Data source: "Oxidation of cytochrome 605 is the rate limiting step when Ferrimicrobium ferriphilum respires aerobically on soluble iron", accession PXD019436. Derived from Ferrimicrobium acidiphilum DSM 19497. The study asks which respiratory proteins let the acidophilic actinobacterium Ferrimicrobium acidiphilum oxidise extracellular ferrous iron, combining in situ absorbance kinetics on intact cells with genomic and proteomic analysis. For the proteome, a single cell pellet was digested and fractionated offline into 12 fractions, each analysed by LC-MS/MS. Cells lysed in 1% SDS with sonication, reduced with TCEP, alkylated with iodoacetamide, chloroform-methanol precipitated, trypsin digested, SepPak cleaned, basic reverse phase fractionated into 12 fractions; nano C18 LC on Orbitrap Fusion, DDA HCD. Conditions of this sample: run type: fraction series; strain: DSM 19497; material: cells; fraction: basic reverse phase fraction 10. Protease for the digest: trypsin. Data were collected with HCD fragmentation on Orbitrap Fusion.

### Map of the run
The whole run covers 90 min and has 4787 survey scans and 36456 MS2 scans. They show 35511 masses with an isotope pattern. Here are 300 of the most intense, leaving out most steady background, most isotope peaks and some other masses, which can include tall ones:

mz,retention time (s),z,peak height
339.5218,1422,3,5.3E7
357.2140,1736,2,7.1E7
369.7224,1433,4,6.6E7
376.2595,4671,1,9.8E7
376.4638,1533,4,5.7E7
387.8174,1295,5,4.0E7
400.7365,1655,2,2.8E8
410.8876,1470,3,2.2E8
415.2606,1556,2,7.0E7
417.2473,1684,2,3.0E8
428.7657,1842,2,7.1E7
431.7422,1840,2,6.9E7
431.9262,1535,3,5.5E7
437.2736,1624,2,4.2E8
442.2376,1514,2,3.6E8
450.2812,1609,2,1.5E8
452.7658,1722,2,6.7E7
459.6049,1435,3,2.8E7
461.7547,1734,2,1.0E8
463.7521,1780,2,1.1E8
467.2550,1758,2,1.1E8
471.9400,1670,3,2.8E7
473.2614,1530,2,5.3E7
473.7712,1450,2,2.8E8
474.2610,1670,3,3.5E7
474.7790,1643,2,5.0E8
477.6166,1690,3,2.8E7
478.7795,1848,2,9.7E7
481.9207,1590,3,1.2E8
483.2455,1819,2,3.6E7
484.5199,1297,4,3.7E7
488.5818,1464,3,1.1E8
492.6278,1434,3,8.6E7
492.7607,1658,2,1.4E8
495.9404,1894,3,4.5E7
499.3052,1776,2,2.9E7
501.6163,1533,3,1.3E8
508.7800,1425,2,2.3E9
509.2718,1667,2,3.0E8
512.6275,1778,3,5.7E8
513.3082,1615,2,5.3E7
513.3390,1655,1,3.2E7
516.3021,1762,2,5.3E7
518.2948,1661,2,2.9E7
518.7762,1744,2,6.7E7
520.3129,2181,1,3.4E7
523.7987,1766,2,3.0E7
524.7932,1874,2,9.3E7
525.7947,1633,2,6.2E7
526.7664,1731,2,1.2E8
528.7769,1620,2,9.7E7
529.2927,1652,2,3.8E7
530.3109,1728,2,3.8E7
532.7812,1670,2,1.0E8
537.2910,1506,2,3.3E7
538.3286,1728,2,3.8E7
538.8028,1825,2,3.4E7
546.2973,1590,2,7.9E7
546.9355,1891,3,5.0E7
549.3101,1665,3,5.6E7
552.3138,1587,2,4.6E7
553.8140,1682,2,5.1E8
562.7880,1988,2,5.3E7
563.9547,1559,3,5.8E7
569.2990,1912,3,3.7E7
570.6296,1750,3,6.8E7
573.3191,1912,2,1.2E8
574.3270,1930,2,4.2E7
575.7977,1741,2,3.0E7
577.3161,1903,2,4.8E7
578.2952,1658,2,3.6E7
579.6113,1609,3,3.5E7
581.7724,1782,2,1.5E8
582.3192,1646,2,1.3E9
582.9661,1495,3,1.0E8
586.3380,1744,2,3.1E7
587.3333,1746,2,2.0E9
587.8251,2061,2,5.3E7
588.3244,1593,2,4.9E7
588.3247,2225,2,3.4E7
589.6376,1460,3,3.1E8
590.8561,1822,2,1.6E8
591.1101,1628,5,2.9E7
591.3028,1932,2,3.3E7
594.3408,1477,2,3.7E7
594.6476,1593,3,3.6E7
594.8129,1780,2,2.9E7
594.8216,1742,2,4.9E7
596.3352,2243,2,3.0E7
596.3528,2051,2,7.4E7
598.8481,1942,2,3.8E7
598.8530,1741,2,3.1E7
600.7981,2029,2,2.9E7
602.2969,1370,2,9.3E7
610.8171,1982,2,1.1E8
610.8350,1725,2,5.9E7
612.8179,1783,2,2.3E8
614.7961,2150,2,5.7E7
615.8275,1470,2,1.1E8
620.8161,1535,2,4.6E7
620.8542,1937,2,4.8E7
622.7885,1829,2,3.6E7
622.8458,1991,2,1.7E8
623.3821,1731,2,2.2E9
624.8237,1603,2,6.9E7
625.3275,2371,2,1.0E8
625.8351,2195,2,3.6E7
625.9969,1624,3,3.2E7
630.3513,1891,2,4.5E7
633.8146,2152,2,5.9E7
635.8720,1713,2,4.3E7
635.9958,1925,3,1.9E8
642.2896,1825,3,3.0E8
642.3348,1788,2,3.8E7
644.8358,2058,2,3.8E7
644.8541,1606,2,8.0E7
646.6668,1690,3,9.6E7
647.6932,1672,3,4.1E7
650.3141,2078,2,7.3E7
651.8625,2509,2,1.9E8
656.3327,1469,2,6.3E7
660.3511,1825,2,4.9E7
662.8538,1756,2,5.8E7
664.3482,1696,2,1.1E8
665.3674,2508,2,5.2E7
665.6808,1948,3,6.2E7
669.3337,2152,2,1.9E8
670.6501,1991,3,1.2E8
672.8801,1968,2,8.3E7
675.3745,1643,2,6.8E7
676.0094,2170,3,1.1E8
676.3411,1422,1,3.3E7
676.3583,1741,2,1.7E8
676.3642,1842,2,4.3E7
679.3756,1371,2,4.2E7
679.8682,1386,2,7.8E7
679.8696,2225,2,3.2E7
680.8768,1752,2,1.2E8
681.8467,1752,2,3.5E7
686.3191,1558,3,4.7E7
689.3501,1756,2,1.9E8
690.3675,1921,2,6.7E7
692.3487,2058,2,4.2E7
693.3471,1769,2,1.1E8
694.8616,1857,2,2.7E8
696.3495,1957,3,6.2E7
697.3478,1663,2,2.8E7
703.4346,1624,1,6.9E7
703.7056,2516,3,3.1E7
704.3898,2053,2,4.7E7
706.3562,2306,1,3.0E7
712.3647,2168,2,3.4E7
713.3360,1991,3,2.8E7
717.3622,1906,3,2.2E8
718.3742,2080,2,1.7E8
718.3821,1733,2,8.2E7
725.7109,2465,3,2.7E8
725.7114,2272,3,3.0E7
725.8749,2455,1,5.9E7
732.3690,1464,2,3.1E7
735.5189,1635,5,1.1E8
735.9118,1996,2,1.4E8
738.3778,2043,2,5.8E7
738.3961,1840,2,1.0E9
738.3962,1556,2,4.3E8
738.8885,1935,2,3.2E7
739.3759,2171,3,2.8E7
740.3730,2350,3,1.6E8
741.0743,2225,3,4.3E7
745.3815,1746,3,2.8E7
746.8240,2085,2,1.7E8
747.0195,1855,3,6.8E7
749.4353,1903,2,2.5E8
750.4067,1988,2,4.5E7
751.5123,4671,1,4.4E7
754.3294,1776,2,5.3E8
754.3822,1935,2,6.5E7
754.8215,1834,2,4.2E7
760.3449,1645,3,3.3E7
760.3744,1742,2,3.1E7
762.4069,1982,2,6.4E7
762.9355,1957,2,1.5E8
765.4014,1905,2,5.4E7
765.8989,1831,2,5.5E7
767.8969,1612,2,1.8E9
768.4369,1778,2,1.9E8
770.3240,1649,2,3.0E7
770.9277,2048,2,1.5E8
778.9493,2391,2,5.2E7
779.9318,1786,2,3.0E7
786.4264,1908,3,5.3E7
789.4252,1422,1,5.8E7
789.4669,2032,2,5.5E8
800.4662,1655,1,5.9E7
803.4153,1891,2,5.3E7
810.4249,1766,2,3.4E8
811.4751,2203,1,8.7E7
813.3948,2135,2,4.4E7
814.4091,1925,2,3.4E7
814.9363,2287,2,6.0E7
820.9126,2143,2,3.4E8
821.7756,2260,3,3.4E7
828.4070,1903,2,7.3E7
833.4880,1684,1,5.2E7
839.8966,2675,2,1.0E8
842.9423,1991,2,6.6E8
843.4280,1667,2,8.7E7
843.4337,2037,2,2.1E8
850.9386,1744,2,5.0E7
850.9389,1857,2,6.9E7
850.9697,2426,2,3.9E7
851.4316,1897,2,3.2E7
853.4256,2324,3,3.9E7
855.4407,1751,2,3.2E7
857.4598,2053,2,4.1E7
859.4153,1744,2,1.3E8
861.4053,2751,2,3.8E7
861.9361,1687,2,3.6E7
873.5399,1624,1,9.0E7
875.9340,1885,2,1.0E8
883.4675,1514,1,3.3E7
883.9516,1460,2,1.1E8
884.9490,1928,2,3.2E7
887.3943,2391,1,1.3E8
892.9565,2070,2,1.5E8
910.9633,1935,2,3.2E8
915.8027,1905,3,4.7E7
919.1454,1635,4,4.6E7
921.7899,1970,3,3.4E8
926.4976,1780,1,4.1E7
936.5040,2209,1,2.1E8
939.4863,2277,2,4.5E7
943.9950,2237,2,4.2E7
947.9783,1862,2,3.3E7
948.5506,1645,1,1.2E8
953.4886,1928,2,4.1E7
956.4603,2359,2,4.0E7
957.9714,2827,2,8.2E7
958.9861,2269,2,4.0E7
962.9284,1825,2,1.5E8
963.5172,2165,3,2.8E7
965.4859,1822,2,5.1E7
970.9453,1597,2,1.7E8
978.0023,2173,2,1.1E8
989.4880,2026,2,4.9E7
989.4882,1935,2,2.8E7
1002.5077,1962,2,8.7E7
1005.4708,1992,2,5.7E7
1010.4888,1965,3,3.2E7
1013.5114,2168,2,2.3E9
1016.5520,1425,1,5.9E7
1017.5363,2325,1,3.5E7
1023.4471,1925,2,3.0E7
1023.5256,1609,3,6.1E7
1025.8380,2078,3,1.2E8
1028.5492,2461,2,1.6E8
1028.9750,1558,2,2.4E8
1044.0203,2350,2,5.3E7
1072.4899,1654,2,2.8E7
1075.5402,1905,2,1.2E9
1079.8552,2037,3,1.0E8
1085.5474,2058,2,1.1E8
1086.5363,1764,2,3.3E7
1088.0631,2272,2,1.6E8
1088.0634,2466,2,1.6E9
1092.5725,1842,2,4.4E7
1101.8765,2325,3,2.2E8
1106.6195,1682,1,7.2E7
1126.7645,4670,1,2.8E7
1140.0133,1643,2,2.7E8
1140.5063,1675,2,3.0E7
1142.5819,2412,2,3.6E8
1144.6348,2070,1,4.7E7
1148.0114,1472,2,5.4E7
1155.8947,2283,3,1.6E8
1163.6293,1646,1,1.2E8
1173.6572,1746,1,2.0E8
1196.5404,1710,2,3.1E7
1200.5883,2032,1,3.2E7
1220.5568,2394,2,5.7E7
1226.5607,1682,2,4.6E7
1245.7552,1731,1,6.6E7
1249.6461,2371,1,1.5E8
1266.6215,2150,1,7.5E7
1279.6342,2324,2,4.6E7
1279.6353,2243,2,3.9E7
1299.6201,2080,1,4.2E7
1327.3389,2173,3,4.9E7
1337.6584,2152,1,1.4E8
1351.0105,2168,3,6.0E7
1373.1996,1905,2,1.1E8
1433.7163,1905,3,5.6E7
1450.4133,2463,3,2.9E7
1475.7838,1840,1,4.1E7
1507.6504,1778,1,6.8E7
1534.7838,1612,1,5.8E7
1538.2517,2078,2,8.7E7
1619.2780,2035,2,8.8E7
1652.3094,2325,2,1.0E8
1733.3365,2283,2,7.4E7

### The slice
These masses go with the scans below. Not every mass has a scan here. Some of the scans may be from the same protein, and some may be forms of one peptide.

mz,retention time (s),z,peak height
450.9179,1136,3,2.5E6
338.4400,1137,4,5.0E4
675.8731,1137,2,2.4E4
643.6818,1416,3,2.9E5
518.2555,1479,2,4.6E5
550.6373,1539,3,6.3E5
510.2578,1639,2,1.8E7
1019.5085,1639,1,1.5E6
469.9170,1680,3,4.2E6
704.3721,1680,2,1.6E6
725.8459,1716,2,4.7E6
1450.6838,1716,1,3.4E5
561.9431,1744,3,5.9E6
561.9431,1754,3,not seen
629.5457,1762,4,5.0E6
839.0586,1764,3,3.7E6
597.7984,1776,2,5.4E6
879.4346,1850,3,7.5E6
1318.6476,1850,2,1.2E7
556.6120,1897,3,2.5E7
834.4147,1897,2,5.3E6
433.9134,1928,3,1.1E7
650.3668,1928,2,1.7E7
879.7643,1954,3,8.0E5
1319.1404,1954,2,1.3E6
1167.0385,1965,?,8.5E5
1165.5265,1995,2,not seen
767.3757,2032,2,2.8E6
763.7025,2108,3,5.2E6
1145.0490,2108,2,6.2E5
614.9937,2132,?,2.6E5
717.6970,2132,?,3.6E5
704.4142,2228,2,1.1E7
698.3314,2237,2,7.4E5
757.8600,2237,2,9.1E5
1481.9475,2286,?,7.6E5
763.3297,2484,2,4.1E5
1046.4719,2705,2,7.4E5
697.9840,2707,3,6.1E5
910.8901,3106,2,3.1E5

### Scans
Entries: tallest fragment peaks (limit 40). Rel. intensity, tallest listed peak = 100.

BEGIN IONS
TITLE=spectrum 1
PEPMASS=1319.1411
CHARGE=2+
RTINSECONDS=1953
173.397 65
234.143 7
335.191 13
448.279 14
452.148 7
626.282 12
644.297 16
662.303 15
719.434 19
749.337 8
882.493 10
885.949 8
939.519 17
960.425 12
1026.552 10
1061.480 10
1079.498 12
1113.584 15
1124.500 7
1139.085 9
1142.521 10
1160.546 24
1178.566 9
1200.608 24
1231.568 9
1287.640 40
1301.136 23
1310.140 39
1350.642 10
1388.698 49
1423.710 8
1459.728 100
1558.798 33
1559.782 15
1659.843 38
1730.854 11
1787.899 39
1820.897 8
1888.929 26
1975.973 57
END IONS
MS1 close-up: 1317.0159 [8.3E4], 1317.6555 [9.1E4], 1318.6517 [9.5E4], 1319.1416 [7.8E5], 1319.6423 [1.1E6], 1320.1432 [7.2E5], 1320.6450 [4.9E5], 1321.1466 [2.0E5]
Potential peptides:
1) SSN(deam)ASTISTGATVATSSSSGYGTILTSK (90%)
Protein: Lipoprotein with Yx(FWY)xxD motif (FEAC_16380, A0A0D8FTF1)
Peak annotations:
234.143 y2
335.191 y3
448.279 y4
644.297 b7-H2O
662.303 b7
719.434 y7
749.337 b8
882.493 y8
885.949 y19-NH3²⁺
939.519 y9
960.425 b11-H2O
1026.552 y10
1061.480 b12-H2O
1079.498 b12
1113.584 y11
1139.085 y24²⁺
1160.546 b13-H2O
1178.566 b13
1200.608 y12
1231.568 b14-H2O
1287.640 y13
1310.140 p-H2O²⁺
1350.642 b15
1388.698 y14
1459.728 y15
1558.798 y16
1659.843 y17
1730.854 y18
1787.899 y19
1888.929 y20
1975.973 y21

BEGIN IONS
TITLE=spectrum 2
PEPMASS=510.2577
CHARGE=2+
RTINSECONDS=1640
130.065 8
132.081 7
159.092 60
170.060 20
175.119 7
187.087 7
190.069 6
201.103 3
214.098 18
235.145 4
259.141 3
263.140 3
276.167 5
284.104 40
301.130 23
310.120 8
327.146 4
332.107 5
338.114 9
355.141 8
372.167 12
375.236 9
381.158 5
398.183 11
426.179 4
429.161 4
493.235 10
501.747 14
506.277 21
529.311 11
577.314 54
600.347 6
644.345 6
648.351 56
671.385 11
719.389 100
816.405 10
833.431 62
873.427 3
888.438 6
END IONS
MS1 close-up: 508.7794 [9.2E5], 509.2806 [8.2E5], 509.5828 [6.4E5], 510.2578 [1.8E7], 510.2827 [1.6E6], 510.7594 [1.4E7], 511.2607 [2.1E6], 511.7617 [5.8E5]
Potential peptides:
1) WNAAAMVTR (99%)
Protein: Pyruvate dehydrogenase E1 component (aceE, A0A0D8FY29)
Peak annotations:
159.092 immonium W
175.119 y1
259.141 y2-NH3
276.167 y2
284.104 b2-NH3
301.130 b2
355.141 b3-NH3
372.167 b3
375.236 y3
426.179 b4-NH3
501.747 p-NH3²⁺
506.277 y4
577.314 y5
648.351 y6
719.389 y7
816.405 y8-NH3
833.431 y8

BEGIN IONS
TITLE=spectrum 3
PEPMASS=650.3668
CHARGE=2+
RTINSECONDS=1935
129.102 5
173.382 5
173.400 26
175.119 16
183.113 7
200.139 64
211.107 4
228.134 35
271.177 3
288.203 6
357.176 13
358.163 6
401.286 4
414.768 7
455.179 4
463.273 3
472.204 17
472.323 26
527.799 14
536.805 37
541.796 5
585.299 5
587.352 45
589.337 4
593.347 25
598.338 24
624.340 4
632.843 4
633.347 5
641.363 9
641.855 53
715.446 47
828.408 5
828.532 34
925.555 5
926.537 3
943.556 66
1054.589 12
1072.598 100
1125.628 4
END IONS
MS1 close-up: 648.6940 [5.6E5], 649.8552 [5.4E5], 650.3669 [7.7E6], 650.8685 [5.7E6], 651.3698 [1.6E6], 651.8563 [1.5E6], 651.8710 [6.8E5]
Potential peptides:
1) NLEDLKDAIIR (99%)
Protein: Pyruvate dehydrogenase E1 component (aceE, A0A0D8FY29)
Peak annotations:
175.119 y1
200.139 a2
211.107 b2-NH3
228.134 b2
271.177 y2-NH3
288.203 y2
357.176 b3
358.163 int LED
401.286 y3
414.768 y7²⁺
455.179 b4-NH3
463.273 y8-H2O²⁺
472.204 b4
472.323 y4
527.799 y9-H2O²⁺
536.805 y9²⁺
587.352 y5
593.347 y10²⁺
641.363 p-H2O²⁺
641.855 p-NH3²⁺
715.446 y6
828.408 b7
828.532 y7
925.555 y8-H2O
926.537 y8-NH3
943.556 y8
1054.589 y9-H2O
1072.598 y9

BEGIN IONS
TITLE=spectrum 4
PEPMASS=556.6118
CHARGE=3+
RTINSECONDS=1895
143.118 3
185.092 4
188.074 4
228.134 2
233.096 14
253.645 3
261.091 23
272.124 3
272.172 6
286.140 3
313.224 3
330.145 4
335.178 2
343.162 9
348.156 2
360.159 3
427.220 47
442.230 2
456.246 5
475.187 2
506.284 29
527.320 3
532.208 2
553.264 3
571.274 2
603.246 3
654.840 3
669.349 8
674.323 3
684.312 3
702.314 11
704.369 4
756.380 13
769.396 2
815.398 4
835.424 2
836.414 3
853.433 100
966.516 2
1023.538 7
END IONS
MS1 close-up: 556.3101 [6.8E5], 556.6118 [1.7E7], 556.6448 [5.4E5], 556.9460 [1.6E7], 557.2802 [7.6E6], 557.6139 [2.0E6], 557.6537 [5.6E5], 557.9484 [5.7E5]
Potential peptides:
1) MEVDGLGIPSYPHPR (99%)
Protein: Pyruvate dehydrogenase E1 component (aceE, A0A0D8FY29)
Peak annotations:
185.092 int PS
228.134 int GLG
233.096 a2
253.645 y4²⁺
261.091 b2
272.124 int VDG
272.172 y2
286.140 int DGL
330.145 int PSY-H2O
335.178 y5²⁺
343.162 int DGLG
348.156 int PSY
360.159 b3
427.220 y7²⁺
475.187 b4
506.284 y4
532.208 b5
654.840 y12²⁺
669.349 y5
674.323 a7
702.314 b7
704.369 y13²⁺
756.380 y6
815.398 b8
835.424 y7-H2O
853.433 y7
966.516 y8
1023.538 y9

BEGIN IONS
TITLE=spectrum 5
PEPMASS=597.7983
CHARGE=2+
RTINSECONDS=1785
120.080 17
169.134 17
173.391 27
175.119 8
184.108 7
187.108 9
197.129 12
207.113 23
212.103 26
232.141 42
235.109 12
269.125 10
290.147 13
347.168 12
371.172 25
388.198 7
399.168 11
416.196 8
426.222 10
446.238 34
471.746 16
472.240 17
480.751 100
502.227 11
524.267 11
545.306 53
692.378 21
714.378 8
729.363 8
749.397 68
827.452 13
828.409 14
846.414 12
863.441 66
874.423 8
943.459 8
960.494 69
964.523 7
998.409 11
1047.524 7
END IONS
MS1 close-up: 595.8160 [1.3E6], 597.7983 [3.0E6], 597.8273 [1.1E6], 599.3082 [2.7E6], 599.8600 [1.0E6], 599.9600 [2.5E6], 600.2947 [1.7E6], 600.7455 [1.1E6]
Potential peptides:
1) FSPNGFVVDGR (99%)
Protein: Argininosuccinate synthase (argG, A0A0D8FSV4)
Peak annotations:
120.080 immonium F
175.119 y1
184.108 int PN-CO
207.113 a2
212.103 int PN
232.141 y2
235.109 b2
269.125 int PNG
347.168 y3
416.196 int PNGF
446.238 y4
471.746 y9-H2O²⁺
472.240 y9-NH3²⁺
480.751 y9²⁺
524.267 y10²⁺
545.306 y5
692.378 y6
749.397 y7
846.414 y8-NH3
863.441 y8
943.459 y9-NH3
960.494 y9
1047.524 y10

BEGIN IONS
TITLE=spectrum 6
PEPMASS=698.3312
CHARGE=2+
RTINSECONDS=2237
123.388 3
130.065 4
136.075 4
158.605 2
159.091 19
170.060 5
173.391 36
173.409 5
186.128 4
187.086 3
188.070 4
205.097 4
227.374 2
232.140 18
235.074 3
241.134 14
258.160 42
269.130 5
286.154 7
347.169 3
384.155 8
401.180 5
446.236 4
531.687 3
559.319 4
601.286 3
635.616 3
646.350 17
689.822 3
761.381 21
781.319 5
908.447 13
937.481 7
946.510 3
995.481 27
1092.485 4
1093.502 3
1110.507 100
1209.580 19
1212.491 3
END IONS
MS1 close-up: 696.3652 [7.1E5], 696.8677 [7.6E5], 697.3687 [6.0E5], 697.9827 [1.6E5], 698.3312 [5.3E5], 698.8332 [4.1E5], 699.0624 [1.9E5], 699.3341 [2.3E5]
Potential peptides:
1) WVDSFDSLVDGR (99%)
Protein: Pyruvate dehydrogenase E1 component (aceE, A0A0D8FY29)
Peak annotations:
159.091 immonium W
232.140 y2
258.160 a2
286.154 b2
347.169 y3
401.180 b3
446.236 y4
559.319 y5
646.350 y6
689.822 p-NH3²⁺
761.381 y7
908.447 y8
995.481 y9
1092.485 y10-H2O
1110.507 y10
1209.580 y11

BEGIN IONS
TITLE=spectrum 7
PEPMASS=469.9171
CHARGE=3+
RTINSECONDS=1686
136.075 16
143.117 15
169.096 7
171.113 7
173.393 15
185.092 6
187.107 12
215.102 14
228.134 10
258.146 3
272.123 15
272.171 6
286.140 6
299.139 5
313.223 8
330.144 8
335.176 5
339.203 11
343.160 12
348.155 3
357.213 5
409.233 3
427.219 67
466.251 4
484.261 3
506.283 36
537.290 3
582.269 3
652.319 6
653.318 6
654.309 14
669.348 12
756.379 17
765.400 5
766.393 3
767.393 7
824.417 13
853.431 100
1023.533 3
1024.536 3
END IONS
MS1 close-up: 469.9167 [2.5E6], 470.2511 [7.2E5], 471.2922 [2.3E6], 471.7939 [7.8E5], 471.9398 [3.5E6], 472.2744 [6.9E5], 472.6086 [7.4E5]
Relative to scan 4, this peptide measures about 260.08 Da lighter. Recurring here: scan 4's y2, y4, y5, y5²⁺, y6, y7, y7²⁺ and y9. Moved by the same mass: scan 4's b4 to 215.102 (b2 here), b5 to 272.123 (b3 here).
Potential peptides:
1) VDGLGIPSYPHPR (99%)
Protein: Pyruvate dehydrogenase E1 component (aceE, A0A0D8FY29)
Peak annotations:
136.075 immonium Y
143.117 int GL-CO
171.113 int GL
185.092 int PS
187.107 a2
215.102 b2
228.134 int GLG
272.123 b3
272.171 y2
286.140 int DGL
330.144 int PSY-H2O
335.176 y5²⁺
343.160 int DGLG
348.155 int PSY
409.233 y3
427.219 y7²⁺
506.283 y4
582.269 int PSYPH
652.319 y5-NH3
669.348 y5
756.379 y6
853.431 y7
1023.533 y9
1024.536 y9+i

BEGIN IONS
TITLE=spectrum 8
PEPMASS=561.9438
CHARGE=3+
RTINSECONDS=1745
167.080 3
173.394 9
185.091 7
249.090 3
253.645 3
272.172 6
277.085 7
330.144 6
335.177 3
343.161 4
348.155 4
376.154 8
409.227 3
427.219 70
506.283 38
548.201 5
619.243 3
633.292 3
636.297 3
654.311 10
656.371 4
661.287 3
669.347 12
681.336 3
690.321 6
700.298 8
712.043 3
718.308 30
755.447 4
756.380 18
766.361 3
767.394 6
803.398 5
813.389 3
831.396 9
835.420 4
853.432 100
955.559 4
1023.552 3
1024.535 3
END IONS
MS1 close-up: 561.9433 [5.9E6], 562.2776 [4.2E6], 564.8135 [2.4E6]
Compared with scan 4, the neutral mass is about 16.00 Da heavier. Recurring here: that scan's y2, y4, y4²⁺, y5, y5²⁺, y6, y7 and y7²⁺. Moved by the same mass: that scan's b2 to 277.085, b3 to 376.154, b5 to 548.201, b7 to 718.308, b8 to 831.396.
Potential peptides:
1) M(ox)EVDGLGIPSYPHPR (99%)
Protein: Pyruvate dehydrogenase E1 component (aceE, A0A0D8FY29)
Peak annotations:
167.080 int PS-H2O
185.091 int PS
249.090 a2
253.645 y4²⁺
272.172 y2
277.085 b2
335.177 y5²⁺
343.161 int DGLG
348.155 a3
376.154 b3
409.227 y3
427.219 y7²⁺
506.283 y4
548.201 b5
633.292 a6
654.311 b7-CH4SO
661.287 b6
669.347 y5
700.298 b7-H2O
718.308 b7
756.380 y6
767.394 b8-CH4SO
803.398 a8
831.396 b8
835.420 y7-H2O
853.432 y7

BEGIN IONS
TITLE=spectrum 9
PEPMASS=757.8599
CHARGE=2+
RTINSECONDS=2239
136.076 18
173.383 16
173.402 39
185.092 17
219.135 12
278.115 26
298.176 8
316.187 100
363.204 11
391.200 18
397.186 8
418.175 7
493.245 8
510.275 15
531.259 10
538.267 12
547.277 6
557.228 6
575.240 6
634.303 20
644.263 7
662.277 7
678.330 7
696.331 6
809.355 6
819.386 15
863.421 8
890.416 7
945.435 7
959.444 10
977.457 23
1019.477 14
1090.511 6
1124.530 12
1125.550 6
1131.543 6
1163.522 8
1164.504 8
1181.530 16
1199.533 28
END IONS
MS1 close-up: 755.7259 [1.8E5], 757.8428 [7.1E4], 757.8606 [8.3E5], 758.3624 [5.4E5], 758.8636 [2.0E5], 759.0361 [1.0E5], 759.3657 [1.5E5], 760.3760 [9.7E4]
Potential peptides:
1) GGYLFSAGQSSGSPSL (99%)
Protein: Pyruvate dehydrogenase E1 component (aceE, A0A0D8FY29)
Peak annotations:
136.076 immonium Y
185.092 int SP
219.135 y2
278.115 b3
298.176 y3-H2O
316.187 y3
363.204 a4
391.200 b4
510.275 a5
538.267 b5
547.277 y6
634.303 y7
678.330 b7-H2O
696.331 b7
819.386 y9
863.421 b9-H2O
890.416 y10
959.444 y11-H2O
977.457 y11
1124.530 y12
1181.530 b13-H2O
1199.533 b13

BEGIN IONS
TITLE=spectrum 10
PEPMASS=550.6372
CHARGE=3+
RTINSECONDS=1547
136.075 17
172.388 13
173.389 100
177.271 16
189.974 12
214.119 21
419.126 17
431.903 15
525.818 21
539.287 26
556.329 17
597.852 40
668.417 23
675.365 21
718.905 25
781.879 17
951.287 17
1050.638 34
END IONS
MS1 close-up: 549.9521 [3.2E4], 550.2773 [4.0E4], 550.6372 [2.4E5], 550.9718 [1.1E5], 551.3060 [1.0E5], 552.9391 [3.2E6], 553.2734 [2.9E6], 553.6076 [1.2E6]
Potential peptides:
1) VNNQGSPTAILAHTVK (90%)
Protein: Pyruvate dehydrogenase E1 component (aceE, A0A0D8FY29)
Peak annotations:
214.119 b2
525.818 y10²⁺
597.852 y12²⁺
668.417 y6
718.905 y14²⁺
1050.638 y10

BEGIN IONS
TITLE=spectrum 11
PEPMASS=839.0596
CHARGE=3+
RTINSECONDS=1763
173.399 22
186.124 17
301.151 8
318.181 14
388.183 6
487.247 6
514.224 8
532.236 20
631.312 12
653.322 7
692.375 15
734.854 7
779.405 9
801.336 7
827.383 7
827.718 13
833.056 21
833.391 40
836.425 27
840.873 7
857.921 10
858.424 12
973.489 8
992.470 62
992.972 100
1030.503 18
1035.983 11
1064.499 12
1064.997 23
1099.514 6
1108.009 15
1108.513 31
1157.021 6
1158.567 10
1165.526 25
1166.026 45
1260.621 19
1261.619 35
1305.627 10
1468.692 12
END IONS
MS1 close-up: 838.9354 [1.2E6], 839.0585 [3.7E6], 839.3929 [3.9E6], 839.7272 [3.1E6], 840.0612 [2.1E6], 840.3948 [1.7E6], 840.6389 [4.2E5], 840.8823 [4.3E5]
Potential peptides:
1) GKDSGSPGDFVYFQGHGSPGIYSR (99%)
Protein: Pyruvate dehydrogenase E1 component (aceE, A0A0D8FY29)
Peak annotations:
186.124 b2
301.151 b3
388.183 b4
487.247 y9²⁺
514.224 b6-H2O
532.236 b6
653.322 y12²⁺
692.375 y6
734.854 y13²⁺
779.405 y7
801.336 b9
833.056 p-H2O³⁺
833.391 p-NH3³⁺
836.425 y8
857.921 y15²⁺
858.424 y15²⁺+i
973.489 y9
992.470 y18²⁺
992.972 y18²⁺+i
1030.503 y10
1035.983 y19²⁺
1064.499 y20²⁺
1064.997 y20²⁺+i
1108.009 y21²⁺
1108.513 y21²⁺+i
1157.021 y22-NH3²⁺
1158.567 y11
1165.526 y22²⁺
1166.026 y22²⁺+i
1305.627 y12
1468.692 y13

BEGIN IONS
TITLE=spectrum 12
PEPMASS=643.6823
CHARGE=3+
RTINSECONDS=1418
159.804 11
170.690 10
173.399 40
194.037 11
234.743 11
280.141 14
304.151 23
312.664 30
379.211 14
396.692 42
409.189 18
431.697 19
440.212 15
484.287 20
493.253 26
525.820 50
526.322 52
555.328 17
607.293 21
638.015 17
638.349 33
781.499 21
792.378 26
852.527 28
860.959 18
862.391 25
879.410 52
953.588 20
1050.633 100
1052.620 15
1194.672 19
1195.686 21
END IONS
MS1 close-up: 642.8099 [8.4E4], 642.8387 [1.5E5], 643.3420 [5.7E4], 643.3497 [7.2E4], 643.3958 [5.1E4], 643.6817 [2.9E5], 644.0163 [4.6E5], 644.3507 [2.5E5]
Relative to scan 10, this peptide measures about 279.14 Da heavier. The peaks in common include scan 10's y10 and y10²⁺. Shifted by that mass: scan 10's b2 to 493.253 (b5 here).
Potential peptides:
1) HAAVNNQGSPTAILAHTVK (99%)
Protein: Pyruvate dehydrogenase E1 component (aceE, A0A0D8FY29)
Peak annotations:
280.141 b3
304.151 b6²⁺
379.211 b4
396.692 b8²⁺
431.697 b9-NH3²⁺
440.212 b9²⁺
484.287 y4
493.253 b5
525.820 y10²⁺
526.322 y10²⁺+i
555.328 y5
607.293 b6
638.015 p-NH3³⁺
638.349 p-NH3³⁺+i
781.499 y7
792.378 b8
852.527 y8
860.959 y17²⁺
862.391 b9-NH3
879.410 b9
953.588 y9
1050.633 y10
1194.672 y12
1195.686 y12+i

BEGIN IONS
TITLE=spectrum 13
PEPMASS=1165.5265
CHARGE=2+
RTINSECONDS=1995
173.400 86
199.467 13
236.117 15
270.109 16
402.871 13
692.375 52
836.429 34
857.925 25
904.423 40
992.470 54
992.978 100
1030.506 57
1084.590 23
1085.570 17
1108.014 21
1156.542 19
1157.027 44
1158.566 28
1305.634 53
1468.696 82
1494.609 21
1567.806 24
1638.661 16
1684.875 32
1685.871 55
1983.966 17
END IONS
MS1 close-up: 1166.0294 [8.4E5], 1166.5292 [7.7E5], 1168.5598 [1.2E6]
Relative to scan 11, this peptide measures about 185.12 Da lighter. Recurring here: scan 11's y8, y10, y11, y12, y13, y15²⁺, y18²⁺ and y21²⁺.
Potential peptides:
1) DSGSPGDFVYFQGHGSPGIYSR (90%)
Protein: Pyruvate dehydrogenase E1 component (aceE, A0A0D8FY29)
Peak annotations:
270.109 int PGD
692.375 y6
836.429 y8
857.925 y15²⁺
992.470 y18²⁺
992.978 y18²⁺+i
1030.506 y10
1108.014 y21²⁺
1157.027 p-NH3²⁺
1158.566 y11
1305.634 y12
1468.696 y13
1494.609 b14
1638.661 b16

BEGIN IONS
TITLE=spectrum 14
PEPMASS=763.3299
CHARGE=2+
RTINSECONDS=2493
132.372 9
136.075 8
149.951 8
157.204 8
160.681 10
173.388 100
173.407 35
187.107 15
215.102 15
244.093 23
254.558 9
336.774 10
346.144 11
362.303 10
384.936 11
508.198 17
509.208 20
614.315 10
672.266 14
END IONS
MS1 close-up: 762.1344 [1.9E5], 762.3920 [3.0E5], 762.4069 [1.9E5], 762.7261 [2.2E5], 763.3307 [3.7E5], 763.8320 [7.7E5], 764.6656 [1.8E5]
Potential peptides:
1) DVMYYLTTYNEN (85%)
Protein: Pyruvate dehydrogenase E1 component (aceE, A0A0D8FY29)
Peak annotations:
136.075 immonium Y
187.107 a2
215.102 b2
244.093 y2-H2O
346.144 b3
509.208 b4
672.266 b5

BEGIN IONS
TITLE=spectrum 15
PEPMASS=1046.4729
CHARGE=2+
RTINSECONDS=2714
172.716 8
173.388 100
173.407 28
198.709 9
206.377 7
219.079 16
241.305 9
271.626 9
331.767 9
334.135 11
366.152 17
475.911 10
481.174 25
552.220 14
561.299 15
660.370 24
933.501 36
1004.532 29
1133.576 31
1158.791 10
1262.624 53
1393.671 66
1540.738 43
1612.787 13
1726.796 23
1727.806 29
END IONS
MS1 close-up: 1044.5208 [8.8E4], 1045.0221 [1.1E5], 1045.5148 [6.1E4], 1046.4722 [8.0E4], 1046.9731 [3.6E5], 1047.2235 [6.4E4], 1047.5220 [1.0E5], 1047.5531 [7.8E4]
Potential peptides:
1) M(ox)AFDAFMEEASSVVTGEVR (99%)
Protein: Argininosuccinate synthase (argG, A0A0D8FSV4)
Peak annotations:
219.079 b2
366.152 b3
481.174 b4
552.220 b5
561.299 y5
660.370 y6
933.501 y9
1004.532 y10
1133.576 y11
1262.624 y12
1393.671 y13
1540.738 y14
1726.796 y16
1727.806 y16+i

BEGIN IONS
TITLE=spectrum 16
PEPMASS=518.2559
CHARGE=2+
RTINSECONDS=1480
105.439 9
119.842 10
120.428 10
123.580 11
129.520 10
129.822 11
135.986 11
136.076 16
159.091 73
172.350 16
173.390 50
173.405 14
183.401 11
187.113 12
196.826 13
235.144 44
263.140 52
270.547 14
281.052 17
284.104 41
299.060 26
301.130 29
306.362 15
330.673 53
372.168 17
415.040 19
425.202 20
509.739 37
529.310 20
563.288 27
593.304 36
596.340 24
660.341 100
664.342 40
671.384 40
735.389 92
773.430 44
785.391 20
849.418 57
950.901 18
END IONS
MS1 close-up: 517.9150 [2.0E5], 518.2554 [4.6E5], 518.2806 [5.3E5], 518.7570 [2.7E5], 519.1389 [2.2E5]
Compared with scan 2, the neutral mass is about 16.00 Da heavier. Recurring here: scan 2's b2 and b3. Shifted by that mass: scan 2's y5 to 593.304, y6 to 664.342, y7 to 735.389, y8 to 849.418.
Potential peptides:
1) WNAAAM(ox)VTR (99%)
Protein: Pyruvate dehydrogenase E1 component (aceE, A0A0D8FY29)
Peak annotations:
159.091 immonium W
284.104 b2-NH3
301.130 b2
372.168 b3
509.739 p-NH3²⁺
529.310 y5-CH4SO
593.304 y5
664.342 y6
671.384 y7-CH4SO
735.389 y7
849.418 y8

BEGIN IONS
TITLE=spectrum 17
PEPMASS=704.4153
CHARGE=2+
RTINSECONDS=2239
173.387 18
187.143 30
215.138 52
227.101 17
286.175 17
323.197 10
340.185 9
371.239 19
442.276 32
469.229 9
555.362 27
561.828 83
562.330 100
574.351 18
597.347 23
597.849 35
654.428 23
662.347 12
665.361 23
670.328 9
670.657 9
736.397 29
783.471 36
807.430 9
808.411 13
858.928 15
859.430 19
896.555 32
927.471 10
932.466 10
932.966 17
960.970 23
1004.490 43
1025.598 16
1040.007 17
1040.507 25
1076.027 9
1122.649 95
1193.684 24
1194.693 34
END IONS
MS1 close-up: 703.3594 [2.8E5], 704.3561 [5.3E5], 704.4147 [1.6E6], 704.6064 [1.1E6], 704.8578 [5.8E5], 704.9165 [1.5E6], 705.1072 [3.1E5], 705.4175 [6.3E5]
Potential peptides:
1) TLAPELEVLAPVR (99%)
Protein: Argininosuccinate synthase (argG, A0A0D8FSV4)
Peak annotations:
187.143 a2
215.138 b2
227.101 int PE
286.175 b3
340.185 int PEL
371.239 y3
442.276 y4
469.229 int PELE
555.362 y5
561.828 y10²⁺
562.330 y10²⁺+i
597.347 y11²⁺
654.428 y6
783.471 y7
896.555 y8
1025.598 y9
1122.649 y10
1193.684 y11
1194.693 y11+i

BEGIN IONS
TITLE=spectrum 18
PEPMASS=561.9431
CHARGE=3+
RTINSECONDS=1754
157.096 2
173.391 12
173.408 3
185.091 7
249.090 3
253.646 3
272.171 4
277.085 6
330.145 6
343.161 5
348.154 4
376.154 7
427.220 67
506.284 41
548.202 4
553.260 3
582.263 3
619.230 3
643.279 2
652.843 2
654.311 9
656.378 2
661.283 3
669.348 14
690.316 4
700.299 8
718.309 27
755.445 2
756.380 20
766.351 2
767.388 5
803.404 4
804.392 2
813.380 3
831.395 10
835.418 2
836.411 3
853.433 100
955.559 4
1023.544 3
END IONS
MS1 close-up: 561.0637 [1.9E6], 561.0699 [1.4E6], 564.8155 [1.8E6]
Same precursor as scan 8 and at about the same time. Shared peaks include scan 8's b8, y2, y4, y4²⁺, y5, y6, y7 and y7²⁺.
Potential peptides:
1) M(ox)EVDGLGIPSYPHPR (99%)
Protein: Pyruvate dehydrogenase E1 component (aceE, A0A0D8FY29)
Peak annotations:
157.096 int PS-CO
185.091 int PS
249.090 a2
253.646 y4²⁺
272.171 y2
277.085 b2
330.145 int PSY-H2O
343.161 int DGLG
348.154 int PSY
376.154 b3
427.220 y7²⁺
506.284 y4
548.202 b5
582.263 int PSYPH
643.279 b6-H2O
654.311 b7-CH4SO
661.283 b6
669.348 y5
690.316 a7
700.299 b7-H2O
718.309 b7
756.380 y6
813.380 b8-H2O
831.395 b8
835.418 y7-H2O
836.411 y7-NH3
853.433 y7
1023.544 y9

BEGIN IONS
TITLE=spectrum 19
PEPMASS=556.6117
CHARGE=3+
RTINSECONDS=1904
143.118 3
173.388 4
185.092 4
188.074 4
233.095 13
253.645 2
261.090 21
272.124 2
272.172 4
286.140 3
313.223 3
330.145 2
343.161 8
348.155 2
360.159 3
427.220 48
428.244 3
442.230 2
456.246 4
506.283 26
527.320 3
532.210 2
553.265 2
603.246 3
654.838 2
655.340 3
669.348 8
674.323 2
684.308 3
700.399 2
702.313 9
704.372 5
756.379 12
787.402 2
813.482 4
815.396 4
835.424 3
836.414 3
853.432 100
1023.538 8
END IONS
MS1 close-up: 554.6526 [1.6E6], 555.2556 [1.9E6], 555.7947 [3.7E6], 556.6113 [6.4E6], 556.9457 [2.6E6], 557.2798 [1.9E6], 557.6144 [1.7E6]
Same precursor as scan 4 and at about the same time. The peaks in common include that scan's y4²⁺, y5, y6, y7, y7²⁺, y9, y12²⁺ and y13²⁺.
Potential peptides:
1) MEVDGLGIPSYPHPR (99%)
Protein: Pyruvate dehydrogenase E1 component (aceE, A0A0D8FY29)
Peak annotations:
185.092 int PS
233.095 a2
253.645 y4²⁺
261.090 b2
272.124 int VDG
272.172 y2
286.140 int DGL
330.145 int PSY-H2O
343.161 int DGLG
348.155 int PSY
360.159 b3
427.220 y7²⁺
506.283 y4
532.210 b5
654.838 y12²⁺
655.340 y12²⁺+i
669.348 y5
674.323 a7
684.308 b7-H2O
702.313 b7
704.372 y13²⁺
756.379 y6
787.402 a8
815.396 b8
835.424 y7-H2O
853.432 y7
1023.538 y9

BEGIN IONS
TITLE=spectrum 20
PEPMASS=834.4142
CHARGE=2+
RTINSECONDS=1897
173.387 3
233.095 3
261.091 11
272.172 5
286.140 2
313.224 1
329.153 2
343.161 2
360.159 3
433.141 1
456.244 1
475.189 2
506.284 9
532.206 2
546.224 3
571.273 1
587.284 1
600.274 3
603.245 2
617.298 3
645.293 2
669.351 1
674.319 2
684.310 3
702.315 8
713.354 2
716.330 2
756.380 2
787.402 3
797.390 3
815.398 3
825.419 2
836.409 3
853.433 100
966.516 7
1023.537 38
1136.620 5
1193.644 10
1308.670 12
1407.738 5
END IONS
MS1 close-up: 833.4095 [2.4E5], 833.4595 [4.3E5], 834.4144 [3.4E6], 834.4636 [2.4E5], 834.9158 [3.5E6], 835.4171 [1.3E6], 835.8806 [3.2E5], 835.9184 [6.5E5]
Same neutral mass as scan 4, at another charge and at about the same time. Shared peaks include that scan's b8, y2, y4, y5, y6, y7, y8 and y9.
Potential peptides:
1) MEVDGLGIPSYPHPR (99%)
Protein: Pyruvate dehydrogenase E1 component (aceE, A0A0D8FY29)
Peak annotations:
233.095 a2
261.091 b2
272.172 y2
286.140 int DGL
343.161 int DGLG
360.159 b3
475.189 b4
506.284 y4
532.206 b5
617.298 a6
645.293 b6
669.351 y5
674.319 a7
702.315 b7
756.380 y6
787.402 a8
797.390 b8-H2O
815.398 b8
836.409 y7-NH3
853.433 y7
966.516 y8
1023.537 y9
1136.620 y10
1193.644 y11
1308.670 y12
1407.738 y13

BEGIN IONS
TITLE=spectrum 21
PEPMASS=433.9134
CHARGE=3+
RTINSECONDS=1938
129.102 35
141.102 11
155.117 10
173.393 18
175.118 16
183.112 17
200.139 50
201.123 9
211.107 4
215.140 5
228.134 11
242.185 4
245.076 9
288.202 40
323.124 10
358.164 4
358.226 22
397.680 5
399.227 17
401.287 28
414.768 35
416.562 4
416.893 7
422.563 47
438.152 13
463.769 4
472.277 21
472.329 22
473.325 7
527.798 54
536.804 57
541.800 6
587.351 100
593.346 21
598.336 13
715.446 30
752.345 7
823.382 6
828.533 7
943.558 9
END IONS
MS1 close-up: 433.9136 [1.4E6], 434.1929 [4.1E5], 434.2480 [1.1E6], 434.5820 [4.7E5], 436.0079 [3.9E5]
The same neutral mass as scan 3, at another charge and at about the same time. Shared peaks include scan 3's y4, y5, y6, y7, y7²⁺, y8, y9²⁺ and y10²⁺.
Potential peptides:
1) NLEDLKDAIIR (99%)
Protein: Pyruvate dehydrogenase E1 component (aceE, A0A0D8FY29)
Peak annotations:
175.118 y1
200.139 a2
211.107 b2-NH3
228.134 b2
242.185 int LK
245.076 int ED
288.202 y2
358.164 int LED
358.226 y6²⁺
401.287 y3
414.768 y7²⁺
463.769 y8-NH3²⁺
472.277 y8²⁺
472.329 y4
527.798 y9-H2O²⁺
536.804 y9²⁺
587.351 y5
593.346 y10²⁺
715.446 y6
828.533 y7
943.558 y8

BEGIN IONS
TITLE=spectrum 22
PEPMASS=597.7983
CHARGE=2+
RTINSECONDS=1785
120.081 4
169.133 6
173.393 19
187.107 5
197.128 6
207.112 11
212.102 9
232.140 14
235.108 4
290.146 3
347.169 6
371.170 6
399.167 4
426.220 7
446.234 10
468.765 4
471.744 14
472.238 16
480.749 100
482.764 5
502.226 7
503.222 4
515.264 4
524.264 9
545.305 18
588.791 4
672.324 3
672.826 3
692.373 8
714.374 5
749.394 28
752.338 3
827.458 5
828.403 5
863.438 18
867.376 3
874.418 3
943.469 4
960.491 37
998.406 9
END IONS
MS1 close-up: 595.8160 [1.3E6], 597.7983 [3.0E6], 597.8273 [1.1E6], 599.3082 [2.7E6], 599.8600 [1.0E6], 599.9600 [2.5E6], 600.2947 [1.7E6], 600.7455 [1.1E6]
Same precursor as scan 5 and at about the same time. The peaks in common include scan 5's y4, y5, y6, y7, y8, y9, y9²⁺ and y10²⁺.
Potential peptides:
1) FSPNGFVVDGR (99%)
Protein: Argininosuccinate synthase (argG, A0A0D8FSV4)
Peak annotations:
120.081 immonium F
207.112 a2
212.102 int PN
232.140 y2
235.108 b2
347.169 y3
446.234 y4
471.744 y9-H2O²⁺
472.238 y9-NH3²⁺
480.749 y9²⁺
503.222 b5
515.264 y10-H2O²⁺
524.264 y10²⁺
545.305 y5
588.791 p-H2O²⁺
692.373 y6
749.394 y7
863.438 y8
943.469 y9-NH3
960.491 y9

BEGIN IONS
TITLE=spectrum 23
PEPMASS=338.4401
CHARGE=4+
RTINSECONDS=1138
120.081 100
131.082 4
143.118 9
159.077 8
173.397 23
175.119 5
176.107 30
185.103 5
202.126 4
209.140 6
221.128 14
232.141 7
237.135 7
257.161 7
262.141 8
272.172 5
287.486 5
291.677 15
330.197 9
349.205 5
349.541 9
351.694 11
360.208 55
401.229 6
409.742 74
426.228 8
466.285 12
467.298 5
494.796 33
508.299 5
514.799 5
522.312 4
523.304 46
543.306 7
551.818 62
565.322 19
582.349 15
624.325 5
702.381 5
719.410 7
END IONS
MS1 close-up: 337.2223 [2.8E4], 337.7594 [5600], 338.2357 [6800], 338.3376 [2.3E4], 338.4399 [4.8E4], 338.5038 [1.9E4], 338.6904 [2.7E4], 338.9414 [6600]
Potential peptides:
1) FTGGGIVHGPRPR (99%)
Protein: Large ribosomal subunit protein uL4 (rplD, A0A0D8FWT1)
Peak annotations:
120.081 immonium F
131.082 int TG-CO
159.077 int TG
175.119 y1
209.140 int VH-CO
221.128 a2
237.135 int VH
272.172 y2
291.677 y5²⁺
330.197 y9³⁺
349.205 y10³⁺
351.694 y6-NH3²⁺
360.208 y6²⁺
401.229 y7-NH3²⁺
409.742 y7²⁺
466.285 y8²⁺
494.796 y9²⁺
508.299 y4-NH3
514.799 y10-NH3²⁺
523.304 y10²⁺
543.306 y11-NH3²⁺
551.818 y11²⁺
565.322 y5-NH3
582.349 y5
702.381 y6-NH3
719.410 y6

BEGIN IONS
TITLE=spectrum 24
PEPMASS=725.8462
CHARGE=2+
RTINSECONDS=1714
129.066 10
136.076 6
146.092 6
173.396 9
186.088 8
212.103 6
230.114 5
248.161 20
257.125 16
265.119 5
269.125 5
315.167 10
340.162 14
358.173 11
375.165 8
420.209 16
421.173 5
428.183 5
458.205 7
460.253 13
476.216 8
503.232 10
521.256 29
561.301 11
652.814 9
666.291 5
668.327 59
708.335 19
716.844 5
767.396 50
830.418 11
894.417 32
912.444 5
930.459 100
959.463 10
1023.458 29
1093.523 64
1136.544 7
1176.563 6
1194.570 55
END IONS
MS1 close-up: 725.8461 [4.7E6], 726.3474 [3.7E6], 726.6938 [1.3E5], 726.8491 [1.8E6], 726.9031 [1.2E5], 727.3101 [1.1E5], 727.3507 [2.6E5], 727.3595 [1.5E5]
Potential peptides:
1) AGQTYYVFTGDTK (99%)
Protein: Lipoprotein with Yx(FWY)xxD motif (FEAC_16380, A0A0D8FTF1)
Peak annotations:
129.066 b2
136.076 immonium Y
186.088 int GQ
212.103 int QT-H2O
230.114 int QT
248.161 y2
257.125 b3
265.119 int TY
340.162 b4-H2O
358.173 b4
420.209 y4
421.173 int FTGD
428.183 int TYY
521.256 y5
652.814 y11-H2O²⁺
666.291 b6-H2O
668.327 y6
716.844 p-H2O²⁺
767.396 y7
912.444 y8-H2O
930.459 y8
1093.523 y9
1176.563 y10-H2O
1194.570 y10

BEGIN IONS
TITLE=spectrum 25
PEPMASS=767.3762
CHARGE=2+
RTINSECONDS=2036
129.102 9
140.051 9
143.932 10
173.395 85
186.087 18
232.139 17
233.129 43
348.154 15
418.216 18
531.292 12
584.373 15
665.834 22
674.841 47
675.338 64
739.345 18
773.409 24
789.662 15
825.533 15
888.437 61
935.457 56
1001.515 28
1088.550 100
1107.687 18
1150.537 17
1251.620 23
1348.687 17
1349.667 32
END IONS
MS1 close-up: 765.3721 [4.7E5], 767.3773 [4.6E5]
Potential peptides:
1) ANPYSIDQNLWGR (99%)
Protein: Argininosuccinate synthase (argG, A0A0D8FSV4)
Peak annotations:
186.087 b2
232.139 y2
348.154 int PYS
418.216 y3
665.834 y11-H2O²⁺
674.841 y11²⁺
675.338 y11²⁺+i
773.409 y6
888.437 y7
1001.515 y8
1088.550 y9
1251.620 y10
1348.687 y11

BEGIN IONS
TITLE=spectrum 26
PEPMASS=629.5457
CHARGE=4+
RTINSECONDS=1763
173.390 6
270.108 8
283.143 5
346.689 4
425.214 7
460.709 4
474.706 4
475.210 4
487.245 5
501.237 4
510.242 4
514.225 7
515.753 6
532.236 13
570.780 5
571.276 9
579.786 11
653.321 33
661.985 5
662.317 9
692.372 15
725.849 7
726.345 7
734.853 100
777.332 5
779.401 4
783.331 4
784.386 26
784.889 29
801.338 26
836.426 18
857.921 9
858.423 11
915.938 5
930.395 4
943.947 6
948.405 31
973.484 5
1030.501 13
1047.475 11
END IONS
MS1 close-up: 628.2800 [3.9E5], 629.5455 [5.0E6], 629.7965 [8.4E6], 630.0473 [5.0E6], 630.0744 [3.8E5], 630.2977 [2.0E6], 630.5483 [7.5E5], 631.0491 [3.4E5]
Same neutral mass as scan 11, in a different charge state and at about the same time. The peaks in common include scan 11's y7, y8, y9, y9²⁺, y10, y12²⁺, y13²⁺ and y15²⁺.
Potential peptides:
1) GKDSGSPGDFVYFQGHGSPGIYSR (99%)
Protein: Pyruvate dehydrogenase E1 component (aceE, A0A0D8FY29)
Peak annotations:
270.108 int PGD
283.143 b3-H2O
346.689 y6²⁺
425.214 y3
474.706 b10²⁺
475.210 b10²⁺+i
487.245 y9²⁺
514.225 b6-H2O
515.753 y10²⁺
532.236 b6
570.780 y11-H2O²⁺
571.276 y11-NH3²⁺
579.786 y11²⁺
653.321 y12²⁺
661.985 y18³⁺
662.317 y18³⁺+i
692.372 y6
725.849 y13-H2O²⁺
726.345 y13-NH3²⁺
734.853 y13²⁺
779.401 y7
783.331 b9-H2O
784.386 y14²⁺
784.889 y14²⁺+i
801.338 b9
836.426 y8
857.921 y15²⁺
858.423 y15²⁺+i
930.395 b10-H2O
943.947 y17²⁺
948.405 b10
973.484 y9
1030.501 y10
1047.475 b11

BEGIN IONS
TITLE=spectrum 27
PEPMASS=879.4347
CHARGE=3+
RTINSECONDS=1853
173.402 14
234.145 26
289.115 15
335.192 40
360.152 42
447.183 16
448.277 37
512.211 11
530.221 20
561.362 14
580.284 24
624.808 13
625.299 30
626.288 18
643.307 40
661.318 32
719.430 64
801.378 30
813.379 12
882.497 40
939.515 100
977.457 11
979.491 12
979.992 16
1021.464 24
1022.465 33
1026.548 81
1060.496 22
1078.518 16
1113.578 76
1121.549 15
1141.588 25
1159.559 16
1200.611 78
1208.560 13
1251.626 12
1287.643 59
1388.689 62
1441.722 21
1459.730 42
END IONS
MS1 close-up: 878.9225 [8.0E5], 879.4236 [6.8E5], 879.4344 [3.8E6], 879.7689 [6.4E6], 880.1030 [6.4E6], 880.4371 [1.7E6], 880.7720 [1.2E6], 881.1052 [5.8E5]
Against scan 1, this peptide measures about 0.99 Da lighter. Recurring here: that scan's y8, y9, y10, y11, y12, y13, y14 and y15. Shifted by that mass: that scan's b7 to 661.318.
Potential peptides:
1) SSNASTISTGATVATSSSSGYGTILTSK (99%)
Protein: Lipoprotein with Yx(FWY)xxD motif (FEAC_16380, A0A0D8FTF1)
Peak annotations:
234.145 y2
289.115 b3
335.192 y3
360.152 b4
447.183 b5
448.277 y4
530.221 b6-H2O
561.362 y5
643.307 b7-H2O
661.318 b7
719.430 y7
882.497 y8
939.515 y9
977.457 b11
979.491 y21-H2O²⁺
979.992 y21-H2O²⁺+i
1026.548 y10
1060.496 b12-H2O
1113.578 y11
1159.559 b13-H2O
1200.611 y12
1287.643 y13
1388.689 y14
1441.722 y15-H2O
1459.730 y15

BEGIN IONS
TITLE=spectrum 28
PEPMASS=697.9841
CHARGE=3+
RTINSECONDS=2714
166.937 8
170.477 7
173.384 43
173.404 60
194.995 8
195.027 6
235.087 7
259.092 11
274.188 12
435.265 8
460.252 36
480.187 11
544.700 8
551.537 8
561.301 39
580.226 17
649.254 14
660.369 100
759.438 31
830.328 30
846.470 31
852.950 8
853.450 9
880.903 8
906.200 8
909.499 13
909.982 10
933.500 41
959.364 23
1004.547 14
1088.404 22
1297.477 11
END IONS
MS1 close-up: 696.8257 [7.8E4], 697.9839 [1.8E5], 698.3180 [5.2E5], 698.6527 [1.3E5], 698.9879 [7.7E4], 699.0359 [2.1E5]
Same neutral mass as scan 15, in a different charge state and at about the same time. Recurring here: scan 15's y5, y6, y9 and y10.
Potential peptides:
1) M(ox)AFDAFMEEASSVVTGEVR (60%)
2) MAFDAFM(ox)EEASSVVTGEVR (35%)
Protein: Argininosuccinate synthase (argG, A0A0D8FSV4)
Peak annotations for the first candidate:
259.092 int EE
274.188 y2
460.252 y4
561.301 y5
660.369 y6
759.438 y7
830.328 b7
846.470 y8
933.500 y9
959.364 b8
1004.547 y10
1088.404 b9

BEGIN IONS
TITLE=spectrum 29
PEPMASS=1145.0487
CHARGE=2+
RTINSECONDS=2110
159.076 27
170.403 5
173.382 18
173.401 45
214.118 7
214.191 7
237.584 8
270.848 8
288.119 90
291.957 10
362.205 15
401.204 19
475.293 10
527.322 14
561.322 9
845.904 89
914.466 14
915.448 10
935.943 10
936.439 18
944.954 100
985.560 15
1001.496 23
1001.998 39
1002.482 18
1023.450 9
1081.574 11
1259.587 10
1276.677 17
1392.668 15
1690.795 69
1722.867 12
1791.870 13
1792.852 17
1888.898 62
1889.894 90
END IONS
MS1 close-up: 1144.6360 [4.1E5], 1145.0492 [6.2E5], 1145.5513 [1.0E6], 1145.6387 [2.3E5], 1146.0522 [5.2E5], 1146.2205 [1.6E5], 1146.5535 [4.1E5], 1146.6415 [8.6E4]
Potential peptides:
1) SAELPTPSDDSFKEFYLGSAK (90%)
Protein: Pyruvate dehydrogenase E1 component (aceE, A0A0D8FY29)
Peak annotations:
159.076 b2
288.119 b3
362.205 y4
401.204 b4
475.293 y5
845.904 y15²⁺
914.466 y8
935.943 y17-H2O²⁺
936.439 y17-NH3²⁺
944.954 y17²⁺
1001.496 y18²⁺
1001.998 y18²⁺+i
1690.795 y15
1888.898 y17
1889.894 y17+i

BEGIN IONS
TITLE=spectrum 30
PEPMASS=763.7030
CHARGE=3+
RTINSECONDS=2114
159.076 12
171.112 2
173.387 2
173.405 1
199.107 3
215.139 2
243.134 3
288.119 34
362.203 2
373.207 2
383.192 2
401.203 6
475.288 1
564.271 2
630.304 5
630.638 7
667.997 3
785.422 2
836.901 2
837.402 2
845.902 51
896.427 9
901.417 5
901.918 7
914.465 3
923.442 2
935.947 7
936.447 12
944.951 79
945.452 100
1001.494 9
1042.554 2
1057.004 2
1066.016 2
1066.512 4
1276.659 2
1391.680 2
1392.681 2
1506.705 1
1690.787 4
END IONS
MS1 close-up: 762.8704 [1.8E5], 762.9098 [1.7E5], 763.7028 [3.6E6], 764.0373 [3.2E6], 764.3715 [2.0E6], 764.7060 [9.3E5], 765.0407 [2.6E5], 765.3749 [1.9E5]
The same neutral mass as scan 29, in a different charge state and at about the same time. The peaks in common include that scan's b4, y4, y5, y8, y15, y15²⁺, y17²⁺ and y18²⁺.
Potential peptides:
1) SAELPTPSDDSFKEFYLGSAK (99%)
Protein: Pyruvate dehydrogenase E1 component (aceE, A0A0D8FY29)
Peak annotations:
159.076 b2
171.112 int LG
199.107 int PT
215.139 int EL-CO
243.134 int EL
288.119 b3
362.203 y4
373.207 a4
383.192 b4-H2O
401.203 b4
475.288 y5
667.997 y18³⁺
785.422 y7
836.901 y15-H2O²⁺
837.402 y15-H2O²⁺+i
845.902 y15²⁺
896.427 y16²⁺
914.465 y8
935.947 y17-H2O²⁺
936.447 y17-NH3²⁺
944.951 y17²⁺
945.452 y17²⁺+i
1001.494 y18²⁺
1042.554 y9
1057.004 y19-H2O²⁺
1066.016 y19²⁺
1066.512 y19²⁺+i
1276.659 y11
1391.680 y12
1392.681 y12+i
1506.705 y13
1690.787 y15

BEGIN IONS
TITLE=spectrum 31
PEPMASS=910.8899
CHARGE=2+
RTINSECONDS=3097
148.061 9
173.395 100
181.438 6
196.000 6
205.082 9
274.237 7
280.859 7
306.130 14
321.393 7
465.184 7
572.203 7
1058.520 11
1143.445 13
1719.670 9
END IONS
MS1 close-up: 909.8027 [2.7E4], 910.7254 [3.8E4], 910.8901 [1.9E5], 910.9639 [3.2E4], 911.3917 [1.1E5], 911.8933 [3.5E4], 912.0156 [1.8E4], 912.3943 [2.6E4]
Potential peptides:
1) MAFDAFMEEASSVVTGE (90%)
Protein: Argininosuccinate synthase (argG, A0A0D8FSV4)
Peak annotations:
148.061 y1
205.082 y2
306.130 y3
465.184 b4
1143.445 b10

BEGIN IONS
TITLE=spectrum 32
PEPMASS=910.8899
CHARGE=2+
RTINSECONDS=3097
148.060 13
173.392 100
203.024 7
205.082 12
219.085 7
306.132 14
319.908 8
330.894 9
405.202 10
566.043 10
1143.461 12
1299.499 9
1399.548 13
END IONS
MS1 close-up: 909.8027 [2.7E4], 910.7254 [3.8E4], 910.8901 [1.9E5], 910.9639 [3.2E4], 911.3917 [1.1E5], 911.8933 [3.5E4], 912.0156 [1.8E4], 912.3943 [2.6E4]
The same precursor as scan 31 and at about the same time. Recurring here: scan 31's b10, y1, y2 and y3.
Potential peptides:
1) MAFDAFMEEASSVVTGE (90%)
Protein: Argininosuccinate synthase (argG, A0A0D8FSV4)
Peak annotations:
148.060 y1
205.082 y2
306.132 y3
405.202 y4
1143.461 b10
1299.499 b12-H2O

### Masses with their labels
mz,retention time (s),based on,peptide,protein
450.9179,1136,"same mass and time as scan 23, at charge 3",FTGGGIVHGPRPR,rplD
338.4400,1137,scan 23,FTGGGIVHGPRPR,rplD
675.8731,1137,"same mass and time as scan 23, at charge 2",FTGGGIVHGPRPR,rplD
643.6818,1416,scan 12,HAAVNNQGSPTAILAHTVK,aceE
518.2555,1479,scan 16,WNAAAM(ox)VTR,aceE
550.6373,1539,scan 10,VNNQGSPTAILAHTVK,aceE
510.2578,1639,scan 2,WNAAAMVTR,aceE
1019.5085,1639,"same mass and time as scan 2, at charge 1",WNAAAMVTR,aceE
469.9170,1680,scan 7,VDGLGIPSYPHPR,aceE
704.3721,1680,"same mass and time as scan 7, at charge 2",VDGLGIPSYPHPR,aceE
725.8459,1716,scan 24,AGQTYYVFTGDTK,Lipoprotein with Yx(FWY)xxD motif (A0A0D8FTF1)
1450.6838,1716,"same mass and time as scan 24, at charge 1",AGQTYYVFTGDTK,Lipoprotein with Yx(FWY)xxD motif (A0A0D8FTF1)
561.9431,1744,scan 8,M(ox)EVDGLGIPSYPHPR,aceE
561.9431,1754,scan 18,M(ox)EVDGLGIPSYPHPR,aceE
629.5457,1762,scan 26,GKDSGSPGDFVYFQGHGSPGIYSR,aceE
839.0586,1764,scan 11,GKDSGSPGDFVYFQGHGSPGIYSR,aceE
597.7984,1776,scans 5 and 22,FSPNGFVVDGR,argG
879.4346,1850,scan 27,SSNASTISTGATVATSSSSGYGTILTSK,Lipoprotein with Yx(FWY)xxD motif (A0A0D8FTF1)
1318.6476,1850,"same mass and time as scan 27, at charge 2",SSNASTISTGATVATSSSSGYGTILTSK,Lipoprotein with Yx(FWY)xxD motif (A0A0D8FTF1)
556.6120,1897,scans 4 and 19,MEVDGLGIPSYPHPR,aceE
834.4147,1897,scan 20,MEVDGLGIPSYPHPR,aceE
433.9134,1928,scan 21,NLEDLKDAIIR,aceE
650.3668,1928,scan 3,NLEDLKDAIIR,aceE
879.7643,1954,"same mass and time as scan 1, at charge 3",SSN(deam)ASTISTGATVATSSSSGYGTILTSK,Lipoprotein with Yx(FWY)xxD motif (A0A0D8FTF1)
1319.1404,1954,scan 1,SSN(deam)ASTISTGATVATSSSSGYGTILTSK,Lipoprotein with Yx(FWY)xxD motif (A0A0D8FTF1)
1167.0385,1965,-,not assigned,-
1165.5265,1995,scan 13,DSGSPGDFVYFQGHGSPGIYSR,aceE
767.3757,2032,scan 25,ANPYSIDQNLWGR,argG
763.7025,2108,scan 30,SAELPTPSDDSFKEFYLGSAK,aceE
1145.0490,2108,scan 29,SAELPTPSDDSFKEFYLGSAK,aceE
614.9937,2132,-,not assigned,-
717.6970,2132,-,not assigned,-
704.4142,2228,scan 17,TLAPELEVLAPVR,argG
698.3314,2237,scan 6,WVDSFDSLVDGR,aceE
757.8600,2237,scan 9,GGYLFSAGQSSGSPSL,aceE
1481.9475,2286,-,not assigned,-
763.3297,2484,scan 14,DVMYYLTTYNEN,aceE
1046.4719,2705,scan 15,M(ox)AFDAFMEEASSVVTGEVR,argG
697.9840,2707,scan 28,M(ox)AFDAFMEEASSVVTGEVR (site uncertain),argG
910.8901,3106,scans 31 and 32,MAFDAFMEEASSVVTGE,argG

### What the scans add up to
- Scans 1, 24 and 27: 2 peptides of Lipoprotein with Yx(FWY)xxD motif (FEAC_16380, A0A0D8FTF1). These scans cover residues 36-76 of its 194 residues.
- Scans 2, 3, 4, 6, 7, 8, 9, 10, 11, 12, 13, 14, 16, 18, 19, 20, 21, 26, 29 and 30: 12 peptides of Pyruvate dehydrogenase E1 component (aceE, A0A0D8FY29). These scans cover residues 71-82, 141-149, 181-204, 221-235, 428-446, 527-547, 742-753 and 764-790 of its 963 residues.
- Scans 5, 15, 17, 22, 25, 28, 31 and 32: 5 peptides of Argininosuccinate synthase (argG, A0A0D8FSV4). These scans cover residues 133-145, 170-182, 318-336 and 339-349 of its 397 residues.